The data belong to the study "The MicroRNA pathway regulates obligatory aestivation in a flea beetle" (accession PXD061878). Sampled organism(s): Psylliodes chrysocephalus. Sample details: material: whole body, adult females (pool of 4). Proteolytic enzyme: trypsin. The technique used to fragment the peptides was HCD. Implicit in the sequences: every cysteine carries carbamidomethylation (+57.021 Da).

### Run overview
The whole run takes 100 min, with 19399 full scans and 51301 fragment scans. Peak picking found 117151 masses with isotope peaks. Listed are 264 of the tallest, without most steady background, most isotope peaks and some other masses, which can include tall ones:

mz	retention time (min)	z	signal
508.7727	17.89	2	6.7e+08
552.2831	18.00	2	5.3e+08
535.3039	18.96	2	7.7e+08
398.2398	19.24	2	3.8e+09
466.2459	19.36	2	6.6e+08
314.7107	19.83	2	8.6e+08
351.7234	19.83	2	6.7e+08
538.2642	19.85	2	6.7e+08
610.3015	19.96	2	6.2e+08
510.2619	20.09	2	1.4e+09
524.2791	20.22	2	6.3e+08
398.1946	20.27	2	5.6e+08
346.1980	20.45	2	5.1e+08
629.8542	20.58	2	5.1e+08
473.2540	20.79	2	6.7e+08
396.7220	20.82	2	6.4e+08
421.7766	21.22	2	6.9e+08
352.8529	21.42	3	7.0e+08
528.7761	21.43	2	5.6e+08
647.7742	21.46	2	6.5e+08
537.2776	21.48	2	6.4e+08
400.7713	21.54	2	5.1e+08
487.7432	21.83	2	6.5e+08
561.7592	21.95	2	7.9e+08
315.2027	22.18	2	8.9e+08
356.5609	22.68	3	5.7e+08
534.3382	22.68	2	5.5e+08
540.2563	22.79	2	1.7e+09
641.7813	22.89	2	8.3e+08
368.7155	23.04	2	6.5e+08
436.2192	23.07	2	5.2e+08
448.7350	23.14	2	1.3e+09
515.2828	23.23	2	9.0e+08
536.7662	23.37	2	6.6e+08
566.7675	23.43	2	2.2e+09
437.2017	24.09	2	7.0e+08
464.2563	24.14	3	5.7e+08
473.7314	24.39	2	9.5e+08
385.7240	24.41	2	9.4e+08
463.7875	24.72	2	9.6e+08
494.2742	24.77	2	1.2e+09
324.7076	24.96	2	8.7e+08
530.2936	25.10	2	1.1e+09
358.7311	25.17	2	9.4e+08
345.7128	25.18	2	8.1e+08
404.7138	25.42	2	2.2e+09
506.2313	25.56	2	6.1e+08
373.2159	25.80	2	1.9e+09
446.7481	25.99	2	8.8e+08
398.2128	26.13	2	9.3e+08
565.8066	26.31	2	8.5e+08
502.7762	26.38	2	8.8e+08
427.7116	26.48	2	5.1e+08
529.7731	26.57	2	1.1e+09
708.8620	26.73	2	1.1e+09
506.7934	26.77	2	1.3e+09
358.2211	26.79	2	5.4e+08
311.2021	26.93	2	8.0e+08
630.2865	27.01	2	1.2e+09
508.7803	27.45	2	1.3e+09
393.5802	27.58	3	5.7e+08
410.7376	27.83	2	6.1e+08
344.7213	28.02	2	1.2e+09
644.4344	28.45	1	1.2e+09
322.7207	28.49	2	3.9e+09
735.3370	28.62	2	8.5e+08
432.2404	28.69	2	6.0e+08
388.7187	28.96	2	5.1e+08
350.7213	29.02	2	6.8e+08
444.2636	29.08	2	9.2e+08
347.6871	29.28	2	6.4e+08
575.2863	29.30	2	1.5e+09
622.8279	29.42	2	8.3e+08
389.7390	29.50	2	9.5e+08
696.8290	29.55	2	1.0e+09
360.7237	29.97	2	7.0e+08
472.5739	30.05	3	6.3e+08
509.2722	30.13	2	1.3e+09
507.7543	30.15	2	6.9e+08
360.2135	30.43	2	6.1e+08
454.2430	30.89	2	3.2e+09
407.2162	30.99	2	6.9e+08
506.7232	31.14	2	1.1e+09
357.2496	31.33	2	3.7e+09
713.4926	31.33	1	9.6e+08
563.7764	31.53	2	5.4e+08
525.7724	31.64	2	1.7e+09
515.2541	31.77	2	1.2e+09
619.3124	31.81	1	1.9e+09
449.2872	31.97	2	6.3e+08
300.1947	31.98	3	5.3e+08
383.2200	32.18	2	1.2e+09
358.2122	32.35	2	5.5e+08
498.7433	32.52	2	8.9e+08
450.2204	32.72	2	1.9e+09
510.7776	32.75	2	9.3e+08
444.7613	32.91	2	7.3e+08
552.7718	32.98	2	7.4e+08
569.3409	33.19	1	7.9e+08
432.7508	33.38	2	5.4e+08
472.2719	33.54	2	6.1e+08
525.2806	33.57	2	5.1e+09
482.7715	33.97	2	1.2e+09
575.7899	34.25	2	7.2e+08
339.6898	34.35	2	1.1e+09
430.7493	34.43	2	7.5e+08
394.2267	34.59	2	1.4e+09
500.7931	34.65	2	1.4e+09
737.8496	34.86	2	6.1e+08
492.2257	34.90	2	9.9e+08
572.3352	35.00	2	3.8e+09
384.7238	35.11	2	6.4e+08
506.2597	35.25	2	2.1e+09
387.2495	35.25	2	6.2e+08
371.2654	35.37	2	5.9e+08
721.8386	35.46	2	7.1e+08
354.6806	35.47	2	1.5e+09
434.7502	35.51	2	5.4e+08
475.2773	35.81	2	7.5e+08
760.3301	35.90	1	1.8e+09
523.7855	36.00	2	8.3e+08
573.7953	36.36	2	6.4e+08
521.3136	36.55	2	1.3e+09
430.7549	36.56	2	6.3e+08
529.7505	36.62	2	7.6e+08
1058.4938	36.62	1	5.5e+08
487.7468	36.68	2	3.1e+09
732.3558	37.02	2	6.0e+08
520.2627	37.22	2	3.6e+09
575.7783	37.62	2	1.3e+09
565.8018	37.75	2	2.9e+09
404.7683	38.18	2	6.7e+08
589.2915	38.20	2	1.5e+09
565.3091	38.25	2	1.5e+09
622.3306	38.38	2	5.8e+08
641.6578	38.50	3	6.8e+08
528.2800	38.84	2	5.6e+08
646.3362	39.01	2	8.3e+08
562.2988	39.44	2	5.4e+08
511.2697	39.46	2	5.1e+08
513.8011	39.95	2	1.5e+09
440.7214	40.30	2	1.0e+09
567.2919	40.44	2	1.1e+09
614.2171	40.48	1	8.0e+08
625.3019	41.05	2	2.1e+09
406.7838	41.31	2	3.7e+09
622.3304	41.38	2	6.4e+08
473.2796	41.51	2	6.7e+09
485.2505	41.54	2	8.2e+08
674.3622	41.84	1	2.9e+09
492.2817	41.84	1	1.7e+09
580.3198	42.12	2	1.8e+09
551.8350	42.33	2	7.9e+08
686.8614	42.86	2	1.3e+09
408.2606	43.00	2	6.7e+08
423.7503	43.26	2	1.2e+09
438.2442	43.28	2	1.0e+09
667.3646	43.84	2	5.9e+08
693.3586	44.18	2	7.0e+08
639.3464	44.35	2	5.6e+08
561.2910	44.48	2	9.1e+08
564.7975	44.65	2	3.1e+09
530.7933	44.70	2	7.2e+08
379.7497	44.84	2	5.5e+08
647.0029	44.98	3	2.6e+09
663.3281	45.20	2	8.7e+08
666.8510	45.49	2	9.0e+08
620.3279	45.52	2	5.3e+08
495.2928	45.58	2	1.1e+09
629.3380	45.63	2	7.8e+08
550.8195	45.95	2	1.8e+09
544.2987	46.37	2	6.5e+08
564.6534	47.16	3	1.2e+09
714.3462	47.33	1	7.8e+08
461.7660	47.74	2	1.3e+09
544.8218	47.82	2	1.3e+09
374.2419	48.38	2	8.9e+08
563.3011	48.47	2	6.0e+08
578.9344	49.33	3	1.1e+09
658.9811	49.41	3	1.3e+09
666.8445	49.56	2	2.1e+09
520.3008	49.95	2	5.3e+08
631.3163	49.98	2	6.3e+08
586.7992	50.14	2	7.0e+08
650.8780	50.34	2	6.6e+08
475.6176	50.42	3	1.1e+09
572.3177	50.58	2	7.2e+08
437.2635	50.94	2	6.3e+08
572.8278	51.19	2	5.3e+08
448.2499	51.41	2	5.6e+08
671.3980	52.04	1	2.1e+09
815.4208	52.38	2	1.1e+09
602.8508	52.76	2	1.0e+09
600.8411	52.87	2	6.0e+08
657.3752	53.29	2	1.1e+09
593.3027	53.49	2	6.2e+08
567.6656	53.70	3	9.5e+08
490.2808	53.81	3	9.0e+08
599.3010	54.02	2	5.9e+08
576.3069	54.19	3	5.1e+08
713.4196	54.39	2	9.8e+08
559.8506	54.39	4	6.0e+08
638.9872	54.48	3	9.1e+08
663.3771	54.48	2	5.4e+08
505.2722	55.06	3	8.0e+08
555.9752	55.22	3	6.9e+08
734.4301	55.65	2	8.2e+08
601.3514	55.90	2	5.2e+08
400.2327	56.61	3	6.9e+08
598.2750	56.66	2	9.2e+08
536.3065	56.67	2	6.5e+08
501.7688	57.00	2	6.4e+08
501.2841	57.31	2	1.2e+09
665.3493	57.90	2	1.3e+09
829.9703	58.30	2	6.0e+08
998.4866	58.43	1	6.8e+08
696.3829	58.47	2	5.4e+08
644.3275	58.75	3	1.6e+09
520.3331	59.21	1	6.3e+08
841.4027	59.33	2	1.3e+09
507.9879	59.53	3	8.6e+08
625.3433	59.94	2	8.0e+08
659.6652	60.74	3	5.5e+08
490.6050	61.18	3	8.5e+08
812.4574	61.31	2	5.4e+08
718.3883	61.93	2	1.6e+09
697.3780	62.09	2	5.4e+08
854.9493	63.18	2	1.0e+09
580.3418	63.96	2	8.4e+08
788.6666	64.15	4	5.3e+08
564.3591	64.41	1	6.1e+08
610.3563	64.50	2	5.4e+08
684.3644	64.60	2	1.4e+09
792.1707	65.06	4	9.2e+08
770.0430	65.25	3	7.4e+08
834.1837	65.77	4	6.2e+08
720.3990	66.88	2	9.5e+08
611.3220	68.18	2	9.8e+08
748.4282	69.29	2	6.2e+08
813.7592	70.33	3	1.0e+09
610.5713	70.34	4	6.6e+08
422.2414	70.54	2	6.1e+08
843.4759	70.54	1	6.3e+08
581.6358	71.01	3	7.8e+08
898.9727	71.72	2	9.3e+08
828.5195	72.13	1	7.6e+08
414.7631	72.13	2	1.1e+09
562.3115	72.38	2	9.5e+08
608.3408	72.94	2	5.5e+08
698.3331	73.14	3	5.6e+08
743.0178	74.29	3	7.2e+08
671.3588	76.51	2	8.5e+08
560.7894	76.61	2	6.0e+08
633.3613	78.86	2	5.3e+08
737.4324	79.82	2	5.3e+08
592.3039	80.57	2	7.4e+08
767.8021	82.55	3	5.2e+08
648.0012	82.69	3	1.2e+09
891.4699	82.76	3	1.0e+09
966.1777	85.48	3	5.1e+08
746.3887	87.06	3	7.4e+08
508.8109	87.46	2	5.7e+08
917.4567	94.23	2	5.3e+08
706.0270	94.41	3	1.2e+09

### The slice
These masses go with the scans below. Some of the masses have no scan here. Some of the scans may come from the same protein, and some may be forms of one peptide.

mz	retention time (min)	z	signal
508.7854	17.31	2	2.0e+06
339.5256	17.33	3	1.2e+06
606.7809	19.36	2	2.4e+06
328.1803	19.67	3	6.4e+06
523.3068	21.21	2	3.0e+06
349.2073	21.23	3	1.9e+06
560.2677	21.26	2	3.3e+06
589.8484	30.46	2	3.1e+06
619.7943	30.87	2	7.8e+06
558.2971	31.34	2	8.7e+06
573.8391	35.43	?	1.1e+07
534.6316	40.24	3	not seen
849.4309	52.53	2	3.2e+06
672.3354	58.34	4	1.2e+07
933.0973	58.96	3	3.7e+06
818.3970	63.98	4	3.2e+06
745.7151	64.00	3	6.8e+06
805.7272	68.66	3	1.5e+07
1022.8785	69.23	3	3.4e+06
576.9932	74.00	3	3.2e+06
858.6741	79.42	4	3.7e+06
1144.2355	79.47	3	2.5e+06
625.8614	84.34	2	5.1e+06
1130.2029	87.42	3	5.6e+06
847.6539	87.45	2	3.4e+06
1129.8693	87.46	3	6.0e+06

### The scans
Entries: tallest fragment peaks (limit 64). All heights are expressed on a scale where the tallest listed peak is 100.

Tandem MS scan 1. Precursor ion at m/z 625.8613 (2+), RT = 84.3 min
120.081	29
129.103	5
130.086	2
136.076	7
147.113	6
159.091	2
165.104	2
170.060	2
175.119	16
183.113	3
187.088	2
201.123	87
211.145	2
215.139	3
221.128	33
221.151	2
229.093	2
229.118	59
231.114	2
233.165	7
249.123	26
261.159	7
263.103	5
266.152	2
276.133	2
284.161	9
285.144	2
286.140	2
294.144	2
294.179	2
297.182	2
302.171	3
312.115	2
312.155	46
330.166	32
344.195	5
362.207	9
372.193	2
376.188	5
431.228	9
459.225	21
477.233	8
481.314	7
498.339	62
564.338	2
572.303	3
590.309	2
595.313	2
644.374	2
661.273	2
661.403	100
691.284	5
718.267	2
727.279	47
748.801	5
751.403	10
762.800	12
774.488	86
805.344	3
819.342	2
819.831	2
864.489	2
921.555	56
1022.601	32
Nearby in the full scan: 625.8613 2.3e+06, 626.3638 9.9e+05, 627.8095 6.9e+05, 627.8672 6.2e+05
Candidate peptides:
1) DLTFLYPLLR | firm
Source protein: Eukaryotic translation initiation factor 4 gamma 2 (PSYICH_LOCUS7076, A0A9P0CQ84)
Fragment ions: y1 at 175.119, y4 at 498.339, y5 at 661.403, y6 at 774.488, y7 at 921.555, y8 at 1022.601, b2 at 229.118, b3 at 330.166, b4 at 477.233, y4-NH3 at 481.314, y5-NH3 at 644.374, b3-H2O at 312.155, b4-H2O at 459.225, b5-H2O at 572.303, a2 at 201.123, a3 at 302.171, int(PL) at 211.145, int(LT) at 215.139, int(TF-CO) at 221.128, int(TF-H2O) at 231.114, int(FL-CO) at 233.165, int(TF) at 249.123, int(FL) at 261.159, int(LTF-H2O) at 344.195, int(LTF) at 362.207, immonium F at 120.081, immonium Y at 136.076

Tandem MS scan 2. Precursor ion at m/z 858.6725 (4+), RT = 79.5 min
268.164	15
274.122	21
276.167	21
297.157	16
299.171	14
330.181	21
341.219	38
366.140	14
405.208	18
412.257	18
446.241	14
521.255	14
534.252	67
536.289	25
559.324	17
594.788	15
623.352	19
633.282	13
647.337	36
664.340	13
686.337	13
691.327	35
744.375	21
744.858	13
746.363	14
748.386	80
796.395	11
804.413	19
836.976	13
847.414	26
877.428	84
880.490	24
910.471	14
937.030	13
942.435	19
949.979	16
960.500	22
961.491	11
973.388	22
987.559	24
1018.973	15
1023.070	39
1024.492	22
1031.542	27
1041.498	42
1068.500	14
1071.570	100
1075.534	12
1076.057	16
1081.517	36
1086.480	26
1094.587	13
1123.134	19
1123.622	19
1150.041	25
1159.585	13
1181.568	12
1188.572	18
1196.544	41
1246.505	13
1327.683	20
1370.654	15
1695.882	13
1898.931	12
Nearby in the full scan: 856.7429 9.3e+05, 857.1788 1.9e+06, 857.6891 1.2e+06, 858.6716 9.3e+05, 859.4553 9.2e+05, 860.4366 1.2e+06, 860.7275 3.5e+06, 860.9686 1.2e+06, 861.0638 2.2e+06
Candidate peptides:
1) LNLAFVANLFNNHPGLEQNGADGFETIEETR via the M+1 peak | fair
2) LNLAFVANLFNNHPGLEQN[+0.9840]GADGFETIEETR | speculative
Source protein: Fimbrin (PSYICH_LOCUS4204, A0A9P0CKT6), if the peptide is right
Fragment ions (top candidate): y2 at 276.167, y3 at 405.208, y4 at 534.252, y5 at 647.337, y6 at 748.386, y7 at 877.428, y8 at 1024.492, y9 at 1081.517, y10 at 1196.544, b3 at 341.219, b4 at 412.257, b5 at 559.324, int(PGL) at 268.164, int(NLA) at 299.171, int(NLAF) at 446.241

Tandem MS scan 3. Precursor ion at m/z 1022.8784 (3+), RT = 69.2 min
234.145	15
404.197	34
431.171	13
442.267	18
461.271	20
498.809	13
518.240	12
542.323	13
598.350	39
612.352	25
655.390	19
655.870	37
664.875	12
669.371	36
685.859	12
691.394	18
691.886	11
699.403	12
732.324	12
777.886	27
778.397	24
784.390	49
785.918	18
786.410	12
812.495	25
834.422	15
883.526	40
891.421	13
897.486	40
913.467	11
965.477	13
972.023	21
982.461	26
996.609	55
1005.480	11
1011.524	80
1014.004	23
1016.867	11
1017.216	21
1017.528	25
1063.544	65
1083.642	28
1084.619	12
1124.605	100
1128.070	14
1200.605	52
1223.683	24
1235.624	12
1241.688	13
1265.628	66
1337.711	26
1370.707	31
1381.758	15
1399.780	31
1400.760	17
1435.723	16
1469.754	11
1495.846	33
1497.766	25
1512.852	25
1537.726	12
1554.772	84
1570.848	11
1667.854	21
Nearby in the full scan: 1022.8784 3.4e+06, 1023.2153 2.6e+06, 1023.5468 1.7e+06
Candidate peptides:
1) KLENLTLALSSASAIGCNVINIDAHNLSK | firm
Source protein: Fimbrin (PSYICH_LOCUS4204, A0A9P0CKT6)
Fragment ions: y2 at 234.145, y4 at 461.271, y6 at 669.371, y7 at 784.390, y8 at 897.486, y9 at 1011.524, y10 at 1124.605, y11 at 1223.683, y11^2 at 612.352, y12 at 1337.711, y13 at 1497.766, y14 at 1554.772, y14^2 at 777.886, y15 at 1667.854, y15^2 at 834.422, y17^2 at 913.467, y22^2 at 1128.070, y28^2 at 1469.754, b5 at 598.350, b6 at 699.403, b7 at 812.495, b8 at 883.526, b8^2 at 442.267, b9 at 996.609, b9^2 at 498.809, b10 at 1083.642, b10^2 at 542.323, b12 at 1241.688, b13^2 at 664.875, b14 at 1399.780, b15 at 1512.852, b19^2 at 972.023, y14-NH3 at 1537.726, b13-H2O^2 at 655.870, b14-H2O at 1381.758, b14-H2O^2 at 691.394, b14-NH3^2 at 691.886, b15-NH3 at 1495.846, precursor-H2O^3 at 1016.867, precursor-NH3^3 at 1017.216, int(GCNV) at 431.171

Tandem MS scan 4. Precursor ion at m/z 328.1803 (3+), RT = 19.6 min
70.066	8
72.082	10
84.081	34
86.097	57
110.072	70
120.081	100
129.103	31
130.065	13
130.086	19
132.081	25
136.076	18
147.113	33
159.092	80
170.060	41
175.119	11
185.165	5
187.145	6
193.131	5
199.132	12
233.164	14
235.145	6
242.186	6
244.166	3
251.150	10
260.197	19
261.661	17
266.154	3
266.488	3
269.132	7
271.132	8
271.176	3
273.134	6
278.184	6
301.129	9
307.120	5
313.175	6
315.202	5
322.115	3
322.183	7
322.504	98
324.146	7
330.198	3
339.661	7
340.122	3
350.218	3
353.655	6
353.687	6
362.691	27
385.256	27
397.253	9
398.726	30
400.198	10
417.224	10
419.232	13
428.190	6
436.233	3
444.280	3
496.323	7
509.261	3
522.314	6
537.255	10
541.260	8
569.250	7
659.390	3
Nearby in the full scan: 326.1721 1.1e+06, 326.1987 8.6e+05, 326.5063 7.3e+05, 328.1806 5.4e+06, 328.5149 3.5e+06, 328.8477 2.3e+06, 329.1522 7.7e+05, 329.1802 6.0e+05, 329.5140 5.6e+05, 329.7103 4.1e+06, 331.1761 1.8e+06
Candidate peptides:
1) WHYVHLK | firm
Source protein: Inorganic pyrophosphatase (PSYICH_LOCUS2874, A0A9P0CJ13)
Fragment ions: y1 at 147.113, y2 at 260.197, y3 at 397.253, y3^2 at 199.132, y4 at 496.323, y5 at 659.390, y5^2 at 330.198, y6^2 at 398.726, y6^3 at 266.154, b2 at 324.146, y1-H2O at 129.103, y1-NH3 at 130.086, y2-H2O at 242.186, precursor-NH3^3 at 322.504, int(HL) at 251.150, int(HY-CO) at 273.134, int(HY) at 301.129, int(VHL) at 350.218, int(HYV) at 400.198, int(HYVH) at 537.255, immonium V at 72.082, immonium K-NH3 at 84.081, immonium L/I at 86.097, immonium H at 110.072, immonium Y at 136.076, immonium W at 159.092

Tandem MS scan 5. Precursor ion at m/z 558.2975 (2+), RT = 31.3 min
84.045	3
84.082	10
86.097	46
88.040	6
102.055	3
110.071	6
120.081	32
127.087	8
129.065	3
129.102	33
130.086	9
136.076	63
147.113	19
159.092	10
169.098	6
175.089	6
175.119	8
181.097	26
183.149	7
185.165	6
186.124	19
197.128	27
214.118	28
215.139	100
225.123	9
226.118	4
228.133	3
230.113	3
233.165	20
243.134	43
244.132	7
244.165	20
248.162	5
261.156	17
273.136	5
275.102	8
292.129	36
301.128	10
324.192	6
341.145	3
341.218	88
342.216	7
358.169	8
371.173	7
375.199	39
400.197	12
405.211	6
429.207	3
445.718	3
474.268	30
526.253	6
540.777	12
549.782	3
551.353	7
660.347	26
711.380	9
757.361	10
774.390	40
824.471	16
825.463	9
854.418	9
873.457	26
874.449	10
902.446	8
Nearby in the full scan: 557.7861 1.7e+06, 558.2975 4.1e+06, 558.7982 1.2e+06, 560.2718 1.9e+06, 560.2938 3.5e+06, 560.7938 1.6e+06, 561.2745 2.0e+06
Candidate peptides:
1) EIVNWVNNK | firm
Source protein: Fimbrin (PSYICH_LOCUS4204, A0A9P0CKT6)
Fragment ions: y1 at 147.113, y2 at 261.156, y3 at 375.199, y4 at 474.268, y5 at 660.347, y6 at 774.390, y7 at 873.457, b2 at 243.134, y1-H2O at 129.102, y1-NH3 at 130.086, y2-NH3 at 244.132, y3-NH3 at 358.169, y6-NH3 at 757.361, b2-H2O at 225.123, b3-H2O at 324.192, a1 at 102.055, a2 at 215.139, precursor-NH3^2 at 549.782, int(VN-CO) at 186.124, int(VN) at 214.118, int(NW-CO) at 273.136, int(NW) at 301.128, int(VNW) at 400.197, immonium E-H2O at 84.045, immonium K-NH3 at 84.082, immonium L/I at 86.097, immonium W at 159.092

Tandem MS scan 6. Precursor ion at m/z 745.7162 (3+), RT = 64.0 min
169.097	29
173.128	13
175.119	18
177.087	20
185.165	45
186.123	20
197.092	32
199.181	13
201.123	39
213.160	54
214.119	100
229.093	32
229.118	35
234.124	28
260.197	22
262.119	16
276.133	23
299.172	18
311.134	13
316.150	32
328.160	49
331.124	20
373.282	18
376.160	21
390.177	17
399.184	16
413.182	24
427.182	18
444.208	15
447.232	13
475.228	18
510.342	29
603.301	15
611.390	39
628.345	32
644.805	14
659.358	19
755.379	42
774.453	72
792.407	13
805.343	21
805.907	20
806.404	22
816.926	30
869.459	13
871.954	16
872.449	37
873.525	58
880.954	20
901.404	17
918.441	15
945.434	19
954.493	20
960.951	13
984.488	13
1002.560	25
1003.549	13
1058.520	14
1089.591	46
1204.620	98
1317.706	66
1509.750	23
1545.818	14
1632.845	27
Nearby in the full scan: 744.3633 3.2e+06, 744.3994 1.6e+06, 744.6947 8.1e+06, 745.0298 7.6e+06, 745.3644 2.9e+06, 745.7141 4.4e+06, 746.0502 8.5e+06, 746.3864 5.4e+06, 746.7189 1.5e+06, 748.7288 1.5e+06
Candidate peptides:
1) VNNFQSDIIDSEVYTHLLK | firm
Source protein: Fimbrin (PSYICH_LOCUS4204, A0A9P0CKT6)
Fragment ions: y2 at 260.197, y3 at 373.282, y4 at 510.342, y5 at 611.390, y6 at 774.453, y7 at 873.525, y8 at 1002.560, y9 at 1089.591, y10 at 1204.620, y11 at 1317.706, y11^2 at 659.358, y13 at 1545.818, y14 at 1632.845, y14^2 at 816.926, y15^2 at 880.954, y16^2 at 954.493, b2 at 214.119, b3 at 328.160, b4 at 475.228, b7 at 805.343, b8 at 918.441, y15-H2O^2 at 871.954, y15-NH3^2 at 872.449, b2-NH3 at 197.092, b3-NH3 at 311.134, b8-NH3 at 901.404, a2 at 186.123, a4 at 447.232, int(DI-CO) at 201.123, int(NN) at 229.093, int(DI) at 229.118, int(NF-CO) at 234.124, int(NF) at 262.119, int(FQ) at 276.133, int(SDI) at 316.150, int(QSD) at 331.124, int(NNF) at 376.160, int(NFQ) at 390.177, int(QSDI) at 444.208

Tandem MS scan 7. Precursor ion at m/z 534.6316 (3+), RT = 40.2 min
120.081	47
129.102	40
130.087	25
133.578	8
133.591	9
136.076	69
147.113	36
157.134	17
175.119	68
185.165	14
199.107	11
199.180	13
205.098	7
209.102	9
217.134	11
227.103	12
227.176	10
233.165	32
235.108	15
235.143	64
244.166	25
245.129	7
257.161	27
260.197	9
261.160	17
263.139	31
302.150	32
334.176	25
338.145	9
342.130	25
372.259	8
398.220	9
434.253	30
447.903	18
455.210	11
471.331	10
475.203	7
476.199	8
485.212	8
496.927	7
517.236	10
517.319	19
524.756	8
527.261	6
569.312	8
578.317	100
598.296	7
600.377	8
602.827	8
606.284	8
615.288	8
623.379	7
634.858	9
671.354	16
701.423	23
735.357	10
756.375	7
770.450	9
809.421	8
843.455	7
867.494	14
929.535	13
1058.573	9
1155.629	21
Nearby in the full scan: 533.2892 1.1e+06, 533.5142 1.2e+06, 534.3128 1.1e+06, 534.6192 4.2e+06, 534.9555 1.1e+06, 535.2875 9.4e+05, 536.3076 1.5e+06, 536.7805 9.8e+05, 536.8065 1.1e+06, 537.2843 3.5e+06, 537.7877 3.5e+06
Candidate peptides:
1) VYALPEDITEVKPK | firm
Source protein: Fimbrin (PSYICH_LOCUS4204, A0A9P0CKT6)
Fragment ions: y1 at 147.113, y2 at 244.166, y3 at 372.259, y4 at 471.331, y5 at 600.377, y6 at 701.423, y8 at 929.535, y9 at 1058.573, y10 at 1155.629, y10^2 at 578.317, y11^2 at 634.858, b2 at 263.139, b3 at 334.176, y1-H2O at 129.102, y1-NH3 at 130.087, y10-H2O^2 at 569.312, b2-H2O at 245.129, b12-NH3^2 at 671.354, a2 at 235.143, int(PE-CO) at 199.107, int(PE) at 227.103, int(YA) at 235.108, int(PED) at 342.130, immonium Y at 136.076

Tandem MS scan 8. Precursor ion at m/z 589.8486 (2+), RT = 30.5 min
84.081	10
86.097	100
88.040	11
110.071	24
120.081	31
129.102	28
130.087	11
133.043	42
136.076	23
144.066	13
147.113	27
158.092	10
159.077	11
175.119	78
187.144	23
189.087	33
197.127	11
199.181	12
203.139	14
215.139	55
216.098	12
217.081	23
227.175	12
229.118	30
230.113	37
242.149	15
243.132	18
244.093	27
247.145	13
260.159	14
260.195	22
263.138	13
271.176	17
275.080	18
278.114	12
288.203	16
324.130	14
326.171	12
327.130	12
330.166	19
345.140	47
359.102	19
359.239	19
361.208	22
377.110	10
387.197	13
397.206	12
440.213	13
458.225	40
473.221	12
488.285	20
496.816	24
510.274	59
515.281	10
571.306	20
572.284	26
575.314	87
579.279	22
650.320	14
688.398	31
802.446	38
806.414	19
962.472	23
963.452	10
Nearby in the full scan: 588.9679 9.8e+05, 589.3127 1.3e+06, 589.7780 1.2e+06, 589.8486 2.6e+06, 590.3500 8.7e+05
Candidate peptides:
1) ADHQLAVAILK | firm
Source protein: Sex-regulated protein janus-A (PSYICH_LOCUS2201, A0A9P0CJ44)
Fragment ions: y1 at 147.113, y2 at 260.195, y9^2 at 496.816, b3 at 324.130, b8 at 806.414, y1-H2O at 129.102, y1-NH3 at 130.087, a2 at 159.077, immonium K-NH3 at 84.081, immonium L/I at 86.097, immonium D at 88.040, immonium H at 110.071

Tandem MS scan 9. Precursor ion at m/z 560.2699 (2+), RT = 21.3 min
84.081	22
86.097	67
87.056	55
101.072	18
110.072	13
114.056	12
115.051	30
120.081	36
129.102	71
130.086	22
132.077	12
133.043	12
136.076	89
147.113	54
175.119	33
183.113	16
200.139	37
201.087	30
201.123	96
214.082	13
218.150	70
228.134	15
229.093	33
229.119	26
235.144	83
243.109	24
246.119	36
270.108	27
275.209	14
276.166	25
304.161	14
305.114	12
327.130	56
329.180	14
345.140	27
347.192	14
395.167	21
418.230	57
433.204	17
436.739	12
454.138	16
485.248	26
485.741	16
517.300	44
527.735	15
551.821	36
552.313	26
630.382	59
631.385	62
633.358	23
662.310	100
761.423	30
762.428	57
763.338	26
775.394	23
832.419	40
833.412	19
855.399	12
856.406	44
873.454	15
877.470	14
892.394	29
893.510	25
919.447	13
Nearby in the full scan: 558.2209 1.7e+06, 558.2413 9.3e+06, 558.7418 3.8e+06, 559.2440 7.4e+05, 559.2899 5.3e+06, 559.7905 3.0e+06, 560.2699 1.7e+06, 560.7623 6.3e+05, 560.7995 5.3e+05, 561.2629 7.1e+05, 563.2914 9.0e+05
Candidate peptides:
1) [+42.0106]-ASSGITQEER | firm
Source protein: Fimbrin (PSYICH_LOCUS4204, A0A9P0CKT6)
Fragment ions: y1 at 175.119, y2 at 304.161, y3 at 433.204, y5 at 662.310, y6 at 775.394, y7 at 832.419, y8 at 919.447, b1 at 114.056, b2 at 201.087, b4 at 345.140, b3-H2O at 270.108, b4-H2O at 327.130, immonium L/I at 86.097, immonium Q at 101.072

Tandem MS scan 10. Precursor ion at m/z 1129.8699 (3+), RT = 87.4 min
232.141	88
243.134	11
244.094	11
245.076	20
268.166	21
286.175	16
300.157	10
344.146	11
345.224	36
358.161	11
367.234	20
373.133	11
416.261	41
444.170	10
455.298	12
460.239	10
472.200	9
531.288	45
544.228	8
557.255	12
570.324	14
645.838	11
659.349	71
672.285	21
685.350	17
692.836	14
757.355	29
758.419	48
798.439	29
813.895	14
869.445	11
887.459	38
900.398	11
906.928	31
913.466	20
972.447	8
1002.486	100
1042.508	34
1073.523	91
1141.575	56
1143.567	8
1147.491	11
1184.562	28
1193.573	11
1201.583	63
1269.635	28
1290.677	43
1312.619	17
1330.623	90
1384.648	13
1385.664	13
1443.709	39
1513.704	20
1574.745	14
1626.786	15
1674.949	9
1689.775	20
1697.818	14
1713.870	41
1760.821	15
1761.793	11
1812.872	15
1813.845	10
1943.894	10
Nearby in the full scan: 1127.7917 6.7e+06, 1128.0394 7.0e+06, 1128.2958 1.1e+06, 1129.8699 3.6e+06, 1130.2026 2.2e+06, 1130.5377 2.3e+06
Candidate peptides:
1) KINVDDIDEVQDELADMLEQADEVQDALGR via the M+1 peak | firm
Source protein: Charged multivesicular body protein 5 (PSYICH_LOCUS10652, A0A9P0D1F9)
Fragment ions: y2 at 232.141, y3 at 345.224, y4 at 416.261, y5 at 531.288, y6 at 659.349, y7 at 758.419, y8 at 887.459, y9 at 1002.486, y10 at 1073.523, y11 at 1201.583, y12 at 1330.623, y13 at 1443.709, y14 at 1574.745, y15 at 1689.775, y16 at 1760.821, b4 at 455.298, b5 at 570.324, b6 at 685.350, b7 at 798.439, b8 at 913.466, b9 at 1042.508, b10 at 1141.575, b11 at 1269.635, b12 at 1384.648, b12^2 at 692.836, b13 at 1513.704, b13^2 at 757.355, b14 at 1626.786, b14^2 at 813.895, b15 at 1697.818, b16^2 at 906.928, b17 at 1943.894, b17^2 at 972.447, y8-H2O at 869.445, y11-NH3 at 1184.562, y12-H2O at 1312.619, int(EL) at 243.134, int(QD) at 244.094, int(DE) at 245.076, int(LAD) at 300.157, int(DDI) at 344.146, int(IDE) at 358.161, int(QDE) at 373.133, int(NVDD) at 444.170

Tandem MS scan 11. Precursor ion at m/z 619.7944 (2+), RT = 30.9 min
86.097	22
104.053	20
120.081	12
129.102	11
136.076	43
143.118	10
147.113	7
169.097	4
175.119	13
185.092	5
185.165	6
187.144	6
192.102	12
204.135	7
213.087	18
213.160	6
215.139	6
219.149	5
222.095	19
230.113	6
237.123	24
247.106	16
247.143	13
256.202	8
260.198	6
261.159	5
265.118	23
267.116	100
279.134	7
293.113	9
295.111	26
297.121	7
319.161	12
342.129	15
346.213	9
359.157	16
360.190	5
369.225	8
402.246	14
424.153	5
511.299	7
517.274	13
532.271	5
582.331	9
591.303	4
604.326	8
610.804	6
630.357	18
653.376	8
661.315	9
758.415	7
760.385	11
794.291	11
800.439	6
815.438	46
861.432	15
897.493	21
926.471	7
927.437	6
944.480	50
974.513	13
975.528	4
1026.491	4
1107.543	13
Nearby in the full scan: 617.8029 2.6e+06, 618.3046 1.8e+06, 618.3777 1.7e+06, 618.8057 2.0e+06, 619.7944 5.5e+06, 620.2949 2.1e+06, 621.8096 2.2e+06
Candidate peptides:
1) MYEGQLDNLR | firm
Source protein: Charged multivesicular body protein 5 (PSYICH_LOCUS10652, A0A9P0D1F9)
Fragment ions: y1 at 175.119, y3 at 402.246, y4 at 517.274, y5 at 630.357, y6 at 758.415, y7 at 815.438, y8 at 944.480, y9 at 1107.543, b2 at 295.111, b3 at 424.153, y8-H2O at 926.471, a2 at 267.116, int(YE-CO) at 265.118, int(YE) at 293.113, immonium L/I at 86.097, immonium M at 104.053, immonium Y at 136.076

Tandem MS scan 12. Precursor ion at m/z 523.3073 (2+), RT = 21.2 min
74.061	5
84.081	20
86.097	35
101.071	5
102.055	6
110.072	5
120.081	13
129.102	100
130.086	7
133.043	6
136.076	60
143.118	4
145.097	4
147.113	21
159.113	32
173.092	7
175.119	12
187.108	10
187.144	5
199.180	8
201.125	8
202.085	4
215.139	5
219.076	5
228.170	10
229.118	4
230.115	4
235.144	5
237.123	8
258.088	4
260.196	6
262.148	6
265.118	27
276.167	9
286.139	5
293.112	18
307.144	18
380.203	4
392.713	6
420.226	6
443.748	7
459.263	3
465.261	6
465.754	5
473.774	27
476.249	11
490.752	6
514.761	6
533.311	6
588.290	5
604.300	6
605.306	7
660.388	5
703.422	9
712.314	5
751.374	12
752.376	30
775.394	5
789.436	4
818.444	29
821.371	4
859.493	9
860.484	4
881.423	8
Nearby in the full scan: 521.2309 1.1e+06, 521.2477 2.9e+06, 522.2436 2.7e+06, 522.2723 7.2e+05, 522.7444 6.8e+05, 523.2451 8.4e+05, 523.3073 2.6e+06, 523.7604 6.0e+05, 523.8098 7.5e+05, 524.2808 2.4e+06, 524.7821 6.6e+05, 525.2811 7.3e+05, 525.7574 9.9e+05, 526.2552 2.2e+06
Candidate peptides:
1) VKDGILLCK | firm
Source protein: Fimbrin (PSYICH_LOCUS4204, A0A9P0CKT6)
Fragment ions: y1 at 147.113, y2 at 307.144, y3 at 420.226, y4 at 533.311, y6 at 703.422, y7 at 818.444, y8^2 at 473.774, b2 at 228.170, y1-H2O at 129.102, y1-NH3 at 130.086, y8-NH3^2 at 465.261, int(DGI) at 286.139, immonium K-NH3 at 84.081, immonium L/I at 86.097, immonium C(cam) at 133.043

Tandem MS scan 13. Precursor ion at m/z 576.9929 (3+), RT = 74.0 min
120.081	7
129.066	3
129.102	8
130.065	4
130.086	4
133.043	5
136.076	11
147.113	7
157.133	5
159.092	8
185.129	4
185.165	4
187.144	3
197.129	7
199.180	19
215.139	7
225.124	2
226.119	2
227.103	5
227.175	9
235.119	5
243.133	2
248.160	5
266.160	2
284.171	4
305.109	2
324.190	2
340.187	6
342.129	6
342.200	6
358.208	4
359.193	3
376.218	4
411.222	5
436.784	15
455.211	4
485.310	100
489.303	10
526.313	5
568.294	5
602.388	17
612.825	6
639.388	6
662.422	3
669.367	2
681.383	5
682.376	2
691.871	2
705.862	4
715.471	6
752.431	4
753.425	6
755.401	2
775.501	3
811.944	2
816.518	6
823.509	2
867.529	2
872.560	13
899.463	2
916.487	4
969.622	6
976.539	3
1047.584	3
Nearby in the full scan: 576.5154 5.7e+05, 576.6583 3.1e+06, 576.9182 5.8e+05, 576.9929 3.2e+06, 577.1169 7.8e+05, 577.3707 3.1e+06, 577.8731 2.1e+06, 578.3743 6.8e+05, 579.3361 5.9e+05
Candidate peptides:
1) ILDPELACTILLQTK via the M+1 peak | firm
Source protein: Saposin B-type domain-containing protein (PSYICH_LOCUS11030, A0A9P0D3A0)
Fragment ions: y1 at 147.113, y2 at 248.160, y3 at 376.218, y4 at 489.303, y5 at 602.388, y6 at 715.471, y7 at 816.518, y8 at 976.539, y9 at 1047.584, b2 at 227.175, b3 at 342.200, b5 at 568.294, b6 at 681.383, y1-H2O at 129.102, y1-NH3 at 130.086, y3-H2O at 358.208, y3-NH3 at 359.193, b3-H2O at 324.190, a2 at 199.180, int(PEL) at 340.187, int(DPE) at 342.129, int(PELA) at 411.222, int(LDPE) at 455.211, immonium C(cam) at 133.043

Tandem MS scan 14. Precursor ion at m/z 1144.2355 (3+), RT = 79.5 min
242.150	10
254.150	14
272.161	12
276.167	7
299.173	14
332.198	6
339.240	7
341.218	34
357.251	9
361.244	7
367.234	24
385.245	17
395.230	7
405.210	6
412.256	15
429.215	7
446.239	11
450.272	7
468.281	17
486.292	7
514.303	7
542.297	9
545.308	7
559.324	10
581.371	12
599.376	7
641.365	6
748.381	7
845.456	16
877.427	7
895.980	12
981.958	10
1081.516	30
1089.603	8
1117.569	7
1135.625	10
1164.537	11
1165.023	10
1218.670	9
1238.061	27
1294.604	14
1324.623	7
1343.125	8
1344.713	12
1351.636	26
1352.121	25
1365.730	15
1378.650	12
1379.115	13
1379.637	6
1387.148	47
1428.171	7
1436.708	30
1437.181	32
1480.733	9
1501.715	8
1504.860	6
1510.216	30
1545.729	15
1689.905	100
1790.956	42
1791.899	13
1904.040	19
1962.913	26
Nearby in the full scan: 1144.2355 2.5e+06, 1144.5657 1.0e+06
Candidate peptides:
1) LNLAFVANLFNNHPGLEQNGADGFETIEETR | good
Source protein: Fimbrin (PSYICH_LOCUS4204, A0A9P0CKT6)
Fragment ions: y2 at 276.167, y3 at 405.210, y6 at 748.381, y7 at 877.427, y9 at 1081.516, y18 at 1962.913, y18^2 at 981.958, y21^2 at 1164.537, y22^2 at 1238.061, y23^2 at 1294.604, y24^2 at 1351.636, y25^2 at 1387.148, y27^2 at 1510.216, y28^2 at 1545.729, b3 at 341.218, b4 at 412.256, b5 at 559.324, y24-NH3^2 at 1343.125, y26-NH3^2 at 1428.171, y27-NH3^2 at 1501.715, b4-NH3 at 395.230, b5-NH3 at 542.297, b6-NH3 at 641.365, int(NLA) at 299.173, int(LAF) at 332.198, int(NLAF) at 446.239

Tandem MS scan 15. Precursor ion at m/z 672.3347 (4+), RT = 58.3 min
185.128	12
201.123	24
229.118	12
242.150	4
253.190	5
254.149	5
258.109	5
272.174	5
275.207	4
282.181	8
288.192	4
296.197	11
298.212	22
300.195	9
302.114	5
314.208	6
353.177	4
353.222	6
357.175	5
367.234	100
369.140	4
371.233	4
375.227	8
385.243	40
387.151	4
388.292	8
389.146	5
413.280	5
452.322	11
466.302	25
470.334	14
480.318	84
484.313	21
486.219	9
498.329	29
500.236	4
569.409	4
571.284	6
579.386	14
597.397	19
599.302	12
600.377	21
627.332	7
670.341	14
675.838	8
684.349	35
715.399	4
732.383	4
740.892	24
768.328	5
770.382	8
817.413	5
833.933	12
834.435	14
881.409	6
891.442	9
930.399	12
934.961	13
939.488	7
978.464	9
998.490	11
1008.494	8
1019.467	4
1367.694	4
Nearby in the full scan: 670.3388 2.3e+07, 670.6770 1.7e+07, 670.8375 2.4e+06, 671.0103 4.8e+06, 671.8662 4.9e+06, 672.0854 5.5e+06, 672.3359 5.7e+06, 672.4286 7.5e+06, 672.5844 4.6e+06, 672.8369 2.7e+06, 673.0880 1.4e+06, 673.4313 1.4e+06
Candidate peptides:
1) VEEQLAFSDWINSNLSHDPDLKK via the M+1 peak | firm
Source protein: Fimbrin (PSYICH_LOCUS4204, A0A9P0CKT6)
Fragment ions: y2 at 275.207, y3 at 388.292, y5 at 600.377, y6 at 715.399, y8 at 939.488, y11^2 at 627.332, y12 at 1367.694, y12^2 at 684.349, y13^2 at 740.892, y14^2 at 833.933, y15^2 at 891.442, y16^2 at 934.961, y17^2 at 1008.494, b2 at 229.118, b4 at 486.219, b5 at 599.302, b6 at 670.341, b7 at 817.413, b9 at 1019.467, y12-NH3^2 at 675.838, y13-NH3^2 at 732.383, a2 at 201.123, int(EEQ-H2O) at 369.140, int(EEQ) at 387.151, int(SDW) at 389.146, int(EEQL) at 500.236, y14^2+i at 834.435

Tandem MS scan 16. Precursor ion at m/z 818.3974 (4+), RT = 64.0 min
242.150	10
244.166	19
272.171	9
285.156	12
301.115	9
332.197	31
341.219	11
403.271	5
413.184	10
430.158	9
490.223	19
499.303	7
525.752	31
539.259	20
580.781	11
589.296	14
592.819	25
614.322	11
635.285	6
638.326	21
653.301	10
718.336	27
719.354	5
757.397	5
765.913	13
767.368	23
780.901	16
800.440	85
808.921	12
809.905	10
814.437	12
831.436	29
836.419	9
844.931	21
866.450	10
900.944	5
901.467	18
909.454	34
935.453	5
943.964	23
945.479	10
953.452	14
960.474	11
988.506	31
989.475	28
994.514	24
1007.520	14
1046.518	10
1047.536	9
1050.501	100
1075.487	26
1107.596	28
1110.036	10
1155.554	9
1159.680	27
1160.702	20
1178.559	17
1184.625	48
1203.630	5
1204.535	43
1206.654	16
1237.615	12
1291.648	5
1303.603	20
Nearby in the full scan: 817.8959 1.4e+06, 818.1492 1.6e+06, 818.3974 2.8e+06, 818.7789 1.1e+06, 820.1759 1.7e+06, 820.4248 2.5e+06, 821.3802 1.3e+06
Candidate peptides:
1) N[+0.9840]GQFVHILGHVSVGNQECIQPWEVSYNR via the M+2 peak | good
Source protein: Saposin B-type domain-containing protein (PSYICH_LOCUS11030, A0A9P0D3A0)
Fragment ions: y4 at 539.259, y5 at 638.326, y6 at 767.368, y7 at 953.452, y8 at 1050.501, y8^2 at 525.752, y9 at 1178.559, y10 at 1291.648, b3 at 301.115, b11 at 1203.630, b15^2 at 780.901, b16^2 at 844.931, b17^2 at 909.454, b18^2 at 989.475, b20^2 at 1110.036, y9-H2O^2 at 580.781, b16-NH3^2 at 836.419, b17-NH3^2 at 900.944, int(PWE) at 413.184

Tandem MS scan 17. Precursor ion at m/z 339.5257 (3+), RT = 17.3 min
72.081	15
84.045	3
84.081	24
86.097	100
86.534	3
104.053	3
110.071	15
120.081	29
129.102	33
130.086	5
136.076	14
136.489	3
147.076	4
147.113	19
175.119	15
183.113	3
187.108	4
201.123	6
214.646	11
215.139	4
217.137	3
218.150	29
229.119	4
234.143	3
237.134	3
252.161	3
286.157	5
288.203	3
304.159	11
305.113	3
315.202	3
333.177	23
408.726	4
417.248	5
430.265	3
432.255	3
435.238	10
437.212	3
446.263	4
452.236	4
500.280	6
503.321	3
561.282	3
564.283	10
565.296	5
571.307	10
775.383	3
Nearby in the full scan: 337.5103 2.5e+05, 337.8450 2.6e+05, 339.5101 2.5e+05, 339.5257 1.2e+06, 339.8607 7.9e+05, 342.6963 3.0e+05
Candidate peptides:
1) LKDVDIDAK | firm
Source protein: Sex-regulated protein janus-A (PSYICH_LOCUS2201, A0A9P0CJ44)
Fragment ions: y1 at 147.113, y2 at 218.150, y3 at 333.177, y4 at 446.263, y5 at 561.282, y7 at 775.383, y8^2 at 452.236, b5 at 571.307, b5^2 at 286.157, y1-H2O at 129.102, y1-NH3 at 130.086, y2-NH3 at 201.123, int(DI) at 229.119, immonium V at 72.081, immonium K-NH3 at 84.081, immonium L/I at 86.097

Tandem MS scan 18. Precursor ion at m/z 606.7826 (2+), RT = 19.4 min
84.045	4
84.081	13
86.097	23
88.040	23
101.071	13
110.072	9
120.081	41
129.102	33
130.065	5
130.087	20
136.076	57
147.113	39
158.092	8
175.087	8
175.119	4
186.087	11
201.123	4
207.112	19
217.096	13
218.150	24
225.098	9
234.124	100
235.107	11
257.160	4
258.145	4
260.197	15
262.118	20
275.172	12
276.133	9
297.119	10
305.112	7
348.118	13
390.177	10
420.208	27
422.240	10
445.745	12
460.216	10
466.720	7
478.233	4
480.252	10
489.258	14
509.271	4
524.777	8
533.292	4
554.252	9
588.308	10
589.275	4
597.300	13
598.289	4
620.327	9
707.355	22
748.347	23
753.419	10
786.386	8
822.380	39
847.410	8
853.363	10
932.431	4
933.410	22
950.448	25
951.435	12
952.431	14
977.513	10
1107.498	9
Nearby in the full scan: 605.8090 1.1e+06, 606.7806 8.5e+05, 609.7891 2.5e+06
Candidate peptides:
1) NFQDSSISDAK via the M+1 peak | firm
Source protein: Fimbrin (PSYICH_LOCUS4204, A0A9P0CKT6)
Fragment ions: y1 at 147.113, y2 at 218.150, y4 at 420.208, y5 at 533.292, y6 at 620.327, y7 at 707.355, y8 at 822.380, y9 at 950.448, b2 at 262.118, b3 at 390.177, y1-H2O at 129.102, y1-NH3 at 130.087, y2-NH3 at 201.123, y5-H2O^2 at 258.145, y9-H2O at 932.431, y9-NH3 at 933.410, y9-H2O^2 at 466.720, a2 at 234.124, int(FQ) at 276.133, immonium Q-NH3 at 84.045, immonium K-NH3 at 84.081, immonium L/I at 86.097, immonium D at 88.040, immonium Q at 101.071, immonium F at 120.081

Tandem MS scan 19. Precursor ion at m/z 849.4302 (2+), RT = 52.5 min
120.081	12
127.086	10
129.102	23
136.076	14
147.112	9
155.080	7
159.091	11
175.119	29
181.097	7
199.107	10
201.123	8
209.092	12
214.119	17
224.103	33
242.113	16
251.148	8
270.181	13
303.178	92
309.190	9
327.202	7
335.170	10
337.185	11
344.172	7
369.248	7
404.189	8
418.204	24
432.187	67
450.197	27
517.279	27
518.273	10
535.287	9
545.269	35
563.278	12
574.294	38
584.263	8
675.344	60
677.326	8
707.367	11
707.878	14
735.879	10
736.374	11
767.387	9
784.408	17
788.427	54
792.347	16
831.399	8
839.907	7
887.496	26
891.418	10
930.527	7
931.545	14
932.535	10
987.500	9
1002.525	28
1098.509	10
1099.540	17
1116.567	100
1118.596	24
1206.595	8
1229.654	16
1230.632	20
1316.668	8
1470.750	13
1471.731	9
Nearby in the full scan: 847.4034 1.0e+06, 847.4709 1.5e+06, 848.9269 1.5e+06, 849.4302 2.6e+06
Candidate peptides:
1) EPGPSINDVITGVDQR via the M+1 peak | firm
Source protein: Charged multivesicular body protein 5 (PSYICH_LOCUS10652, A0A9P0D1F9)
Fragment ions: y1 at 175.119, y2 at 303.178, y3 at 418.204, y4 at 517.279, y5 at 574.294, y6 at 675.344, y7 at 788.427, y8 at 887.496, y9 at 1002.525, y10 at 1116.567, y11 at 1229.654, y12 at 1316.668, y13^2 at 707.367, y14 at 1470.750, y14^2 at 735.879, y15^2 at 784.408, y10-NH3 at 1099.540, b2-H2O at 209.092, b5-H2O at 450.197, b6-H2O at 563.278, b7-H2O at 677.326, b8-H2O at 792.347, b9-H2O at 891.418, a2 at 199.107, int(PG-CO) at 127.086, int(PG) at 155.080, int(SI) at 201.123, int(GPS-H2O) at 224.103, int(GPS) at 242.113, y14^2+i at 736.374

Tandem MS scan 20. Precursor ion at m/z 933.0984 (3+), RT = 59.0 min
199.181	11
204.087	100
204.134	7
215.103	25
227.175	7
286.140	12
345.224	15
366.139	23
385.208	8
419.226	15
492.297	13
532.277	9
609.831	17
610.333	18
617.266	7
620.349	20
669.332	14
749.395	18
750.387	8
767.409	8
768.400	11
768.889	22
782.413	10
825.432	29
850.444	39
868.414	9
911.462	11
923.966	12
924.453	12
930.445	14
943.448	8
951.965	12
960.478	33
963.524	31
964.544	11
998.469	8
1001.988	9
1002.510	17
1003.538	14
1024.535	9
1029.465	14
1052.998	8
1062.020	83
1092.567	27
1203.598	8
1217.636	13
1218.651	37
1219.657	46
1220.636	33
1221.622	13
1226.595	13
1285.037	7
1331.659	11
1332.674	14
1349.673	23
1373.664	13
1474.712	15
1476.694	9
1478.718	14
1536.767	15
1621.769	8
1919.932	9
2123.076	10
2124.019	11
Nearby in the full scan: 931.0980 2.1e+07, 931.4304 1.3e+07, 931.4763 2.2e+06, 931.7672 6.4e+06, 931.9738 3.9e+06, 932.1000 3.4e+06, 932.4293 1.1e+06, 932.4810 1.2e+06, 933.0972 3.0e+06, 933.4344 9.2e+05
Candidate peptides:
1) AINFTFSDIEIHDIER carrying about 876 Da of N-glycan of unsettled composition, taking the precursor as the M+1 isotope peak | good
Source protein: Saposin B-type domain-containing protein (PSYICH_LOCUS11030, A0A9P0D3A0)
Fragment ions: y4 at 532.277, y5 at 669.332, y6 at 782.413, y7 at 911.462, y8 at 1024.535, y10 at 1226.595, y11 at 1373.664, y12 at 1474.712, y13 at 1621.769, y14^2 at 868.414, HexNAc oxonium at 204.087, HexHexNAc oxonium at 366.139, Y0^2 at 960.478, Y1^2 at 1062.020, Y0 at 1919.932

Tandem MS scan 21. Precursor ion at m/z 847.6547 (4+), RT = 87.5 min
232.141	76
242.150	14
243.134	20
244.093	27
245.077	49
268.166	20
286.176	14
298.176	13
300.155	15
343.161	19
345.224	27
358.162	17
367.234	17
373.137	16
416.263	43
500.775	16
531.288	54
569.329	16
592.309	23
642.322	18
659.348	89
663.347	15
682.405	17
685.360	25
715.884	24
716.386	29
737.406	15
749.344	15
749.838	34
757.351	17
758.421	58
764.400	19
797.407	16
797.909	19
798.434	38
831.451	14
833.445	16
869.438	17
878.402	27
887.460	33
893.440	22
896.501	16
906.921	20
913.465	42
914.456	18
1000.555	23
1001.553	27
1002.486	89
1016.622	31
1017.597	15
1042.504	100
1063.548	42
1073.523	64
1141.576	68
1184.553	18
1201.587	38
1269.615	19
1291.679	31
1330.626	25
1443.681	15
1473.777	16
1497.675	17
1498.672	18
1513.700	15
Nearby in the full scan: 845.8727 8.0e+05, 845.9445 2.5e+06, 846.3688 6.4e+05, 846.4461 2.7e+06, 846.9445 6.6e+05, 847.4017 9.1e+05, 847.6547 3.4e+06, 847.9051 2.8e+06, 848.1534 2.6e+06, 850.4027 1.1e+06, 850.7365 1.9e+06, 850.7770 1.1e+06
Candidate peptides:
1) KINVDDIDEVQDELADMLEQADEVQDALGR via the M+1 peak | firm
Source protein: Charged multivesicular body protein 5 (PSYICH_LOCUS10652, A0A9P0D1F9)
Fragment ions: y2 at 232.141, y3 at 345.224, y4 at 416.263, y5 at 531.288, y6 at 659.348, y7 at 758.421, y8 at 887.460, y9 at 1002.486, y10 at 1073.523, y11 at 1201.587, y12 at 1330.626, b6 at 685.360, b7 at 798.434, b8 at 913.465, b9 at 1042.504, b10 at 1141.576, b11 at 1269.615, b13 at 1513.700, b13^2 at 757.351, b16^2 at 906.921, y6-NH3 at 642.322, y8-H2O at 869.438, y11-NH3 at 1184.553, int(ALG) at 242.150, int(EL) at 243.134, int(QD) at 244.093, int(DE) at 245.077, int(LAD) at 300.155, int(VQD) at 343.161, int(IDE) at 358.162, int(QDE) at 373.137

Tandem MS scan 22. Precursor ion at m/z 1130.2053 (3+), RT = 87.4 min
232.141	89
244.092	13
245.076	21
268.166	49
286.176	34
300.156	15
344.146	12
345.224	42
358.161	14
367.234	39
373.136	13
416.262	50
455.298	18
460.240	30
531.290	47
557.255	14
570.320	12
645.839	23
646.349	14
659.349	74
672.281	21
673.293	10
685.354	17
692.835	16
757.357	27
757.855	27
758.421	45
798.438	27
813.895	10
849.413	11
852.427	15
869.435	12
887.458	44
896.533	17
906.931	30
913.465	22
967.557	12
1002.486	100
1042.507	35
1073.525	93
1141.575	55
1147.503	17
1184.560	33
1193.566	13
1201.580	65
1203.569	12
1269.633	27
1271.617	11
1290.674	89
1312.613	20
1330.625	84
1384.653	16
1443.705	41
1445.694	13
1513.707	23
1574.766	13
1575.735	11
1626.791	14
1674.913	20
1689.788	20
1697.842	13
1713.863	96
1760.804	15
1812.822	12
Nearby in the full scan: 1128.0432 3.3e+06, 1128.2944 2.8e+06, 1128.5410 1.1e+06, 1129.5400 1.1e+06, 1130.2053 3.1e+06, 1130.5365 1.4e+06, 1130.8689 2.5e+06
Candidate peptides:
1) KINVDDIDEVQDELADMLEQADEVQDALGR via the M+2 peak | firm
Source protein: Charged multivesicular body protein 5 (PSYICH_LOCUS10652, A0A9P0D1F9)
Fragment ions: y2 at 232.141, y3 at 345.224, y4 at 416.262, y5 at 531.290, y6 at 659.349, y7 at 758.421, y8 at 887.458, y9 at 1002.486, y10 at 1073.525, y11 at 1201.580, y12 at 1330.625, y13 at 1443.705, y14 at 1574.766, y15 at 1689.788, y16 at 1760.804, b4 at 455.298, b5 at 570.320, b6 at 685.354, b7 at 798.438, b8 at 913.465, b9 at 1042.507, b10 at 1141.575, b11 at 1269.633, b12 at 1384.653, b12^2 at 692.835, b13 at 1513.707, b13^2 at 757.357, b14 at 1626.791, b14^2 at 813.895, b15 at 1697.842, b15^2 at 849.413, b16^2 at 906.931, y11-NH3 at 1184.560, y12-H2O at 1312.613, int(QD) at 244.092, int(DE) at 245.076, int(LAD) at 300.156, int(DDI) at 344.146, int(IDE) at 358.161, int(QDE) at 373.136, b13^2+i at 757.855

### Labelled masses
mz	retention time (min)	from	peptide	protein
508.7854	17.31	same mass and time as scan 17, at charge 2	LKDVDIDAK	Sex-regulated protein janus-A (A0A9P0CJ44)
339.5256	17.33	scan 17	LKDVDIDAK	Sex-regulated protein janus-A (A0A9P0CJ44)
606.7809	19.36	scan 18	NFQDSSISDAK via the M+1 peak	Fimbrin (A0A9P0CKT6)
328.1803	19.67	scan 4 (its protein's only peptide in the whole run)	WHYVHLK	Inorganic pyrophosphatase (A0A9P0CJ13) (rests on one peptide)
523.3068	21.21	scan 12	VKDGILLCK	Fimbrin (A0A9P0CKT6)
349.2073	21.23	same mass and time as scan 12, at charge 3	VKDGILLCK	Fimbrin (A0A9P0CKT6)
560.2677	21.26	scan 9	[+42.0106]-ASSGITQEER	Fimbrin (A0A9P0CKT6)
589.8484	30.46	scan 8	ADHQLAVAILK	Sex-regulated protein janus-A (A0A9P0CJ44)
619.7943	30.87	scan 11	MYEGQLDNLR	Charged multivesicular body protein 5 (A0A9P0D1F9)
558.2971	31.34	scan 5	EIVNWVNNK	Fimbrin (A0A9P0CKT6)
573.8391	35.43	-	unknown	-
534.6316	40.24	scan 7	VYALPEDITEVKPK	Fimbrin (A0A9P0CKT6)
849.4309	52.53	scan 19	EPGPSINDVITGVDQR via the M+1 peak	Charged multivesicular body protein 5 (A0A9P0D1F9)
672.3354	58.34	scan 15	VEEQLAFSDWINSNLSHDPDLKK via the M+1 peak	Fimbrin (A0A9P0CKT6)
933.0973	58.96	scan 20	AINFTFSDIEIHDIER with an N-glycan of about 876 Da, composition not settled, taking the precursor as the M+1 isotope peak	Saposin B-type domain-containing protein (A0A9P0D3A0)
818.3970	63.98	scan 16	N[+0.9840]GQFVHILGHVSVGNQECIQPWEVSYNR via the M+2 peak	Saposin B-type domain-containing protein (A0A9P0D3A0)
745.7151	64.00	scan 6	VNNFQSDIIDSEVYTHLLK	Fimbrin (A0A9P0CKT6)
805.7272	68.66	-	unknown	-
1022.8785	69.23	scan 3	KLENLTLALSSASAIGCNVINIDAHNLSK	Fimbrin (A0A9P0CKT6)
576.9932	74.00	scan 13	ILDPELACTILLQTK via the M+1 peak	Saposin B-type domain-containing protein (A0A9P0D3A0)
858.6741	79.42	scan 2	LNLAFVANLFNNHPGLEQNGADGFETIEETR via the M+1 peak (uncertain)	Fimbrin (A0A9P0CKT6), if the peptide is right
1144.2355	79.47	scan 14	LNLAFVANLFNNHPGLEQNGADGFETIEETR	Fimbrin (A0A9P0CKT6)
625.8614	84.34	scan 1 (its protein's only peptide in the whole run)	DLTFLYPLLR	Eukaryotic translation initiation factor 4 gamma 2 (A0A9P0CQ84) (rests on one peptide)
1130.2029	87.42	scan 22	KINVDDIDEVQDELADMLEQADEVQDALGR via the M+2 peak	Charged multivesicular body protein 5 (A0A9P0D1F9)
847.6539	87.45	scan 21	KINVDDIDEVQDELADMLEQADEVQDALGR via the M+1 peak	Charged multivesicular body protein 5 (A0A9P0D1F9)
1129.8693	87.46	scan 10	KINVDDIDEVQDELADMLEQADEVQDALGR via the M+1 peak	Charged multivesicular body protein 5 (A0A9P0D1F9)

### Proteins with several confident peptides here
- Scans 3, 5, 6, 7, 9, 12, 14, 15 and 18: 9 peptides of Fimbrin (PSYICH_LOCUS4204, A0A9P0CKT6). These scans cover residues 2-11, 120-142, 157-165, 190-218, 287-305, 356-386, 512-520, 532-542 and 588-601 of its 630 residues. Scan 2 may belong here too.
- Scans 8 and 17: 2 peptides of Sex-regulated protein janus-A (PSYICH_LOCUS2201, A0A9P0CJ44). These scans cover residues 15-23 and 111-121 of its 137 residues.
- Scans 10, 11, 19, 21 and 22: 3 peptides of Charged multivesicular body protein 5 (PSYICH_LOCUS10652, A0A9P0D1F9). These scans cover residues 12-27, 74-83 and 122-151 of its 225 residues.
- Scans 13, 16 and 20: 3 peptides of Saposin B-type domain-containing protein (PSYICH_LOCUS11030, A0A9P0D3A0). These scans cover residues 115-130, 231-245 and 498-525 of its 693 residues.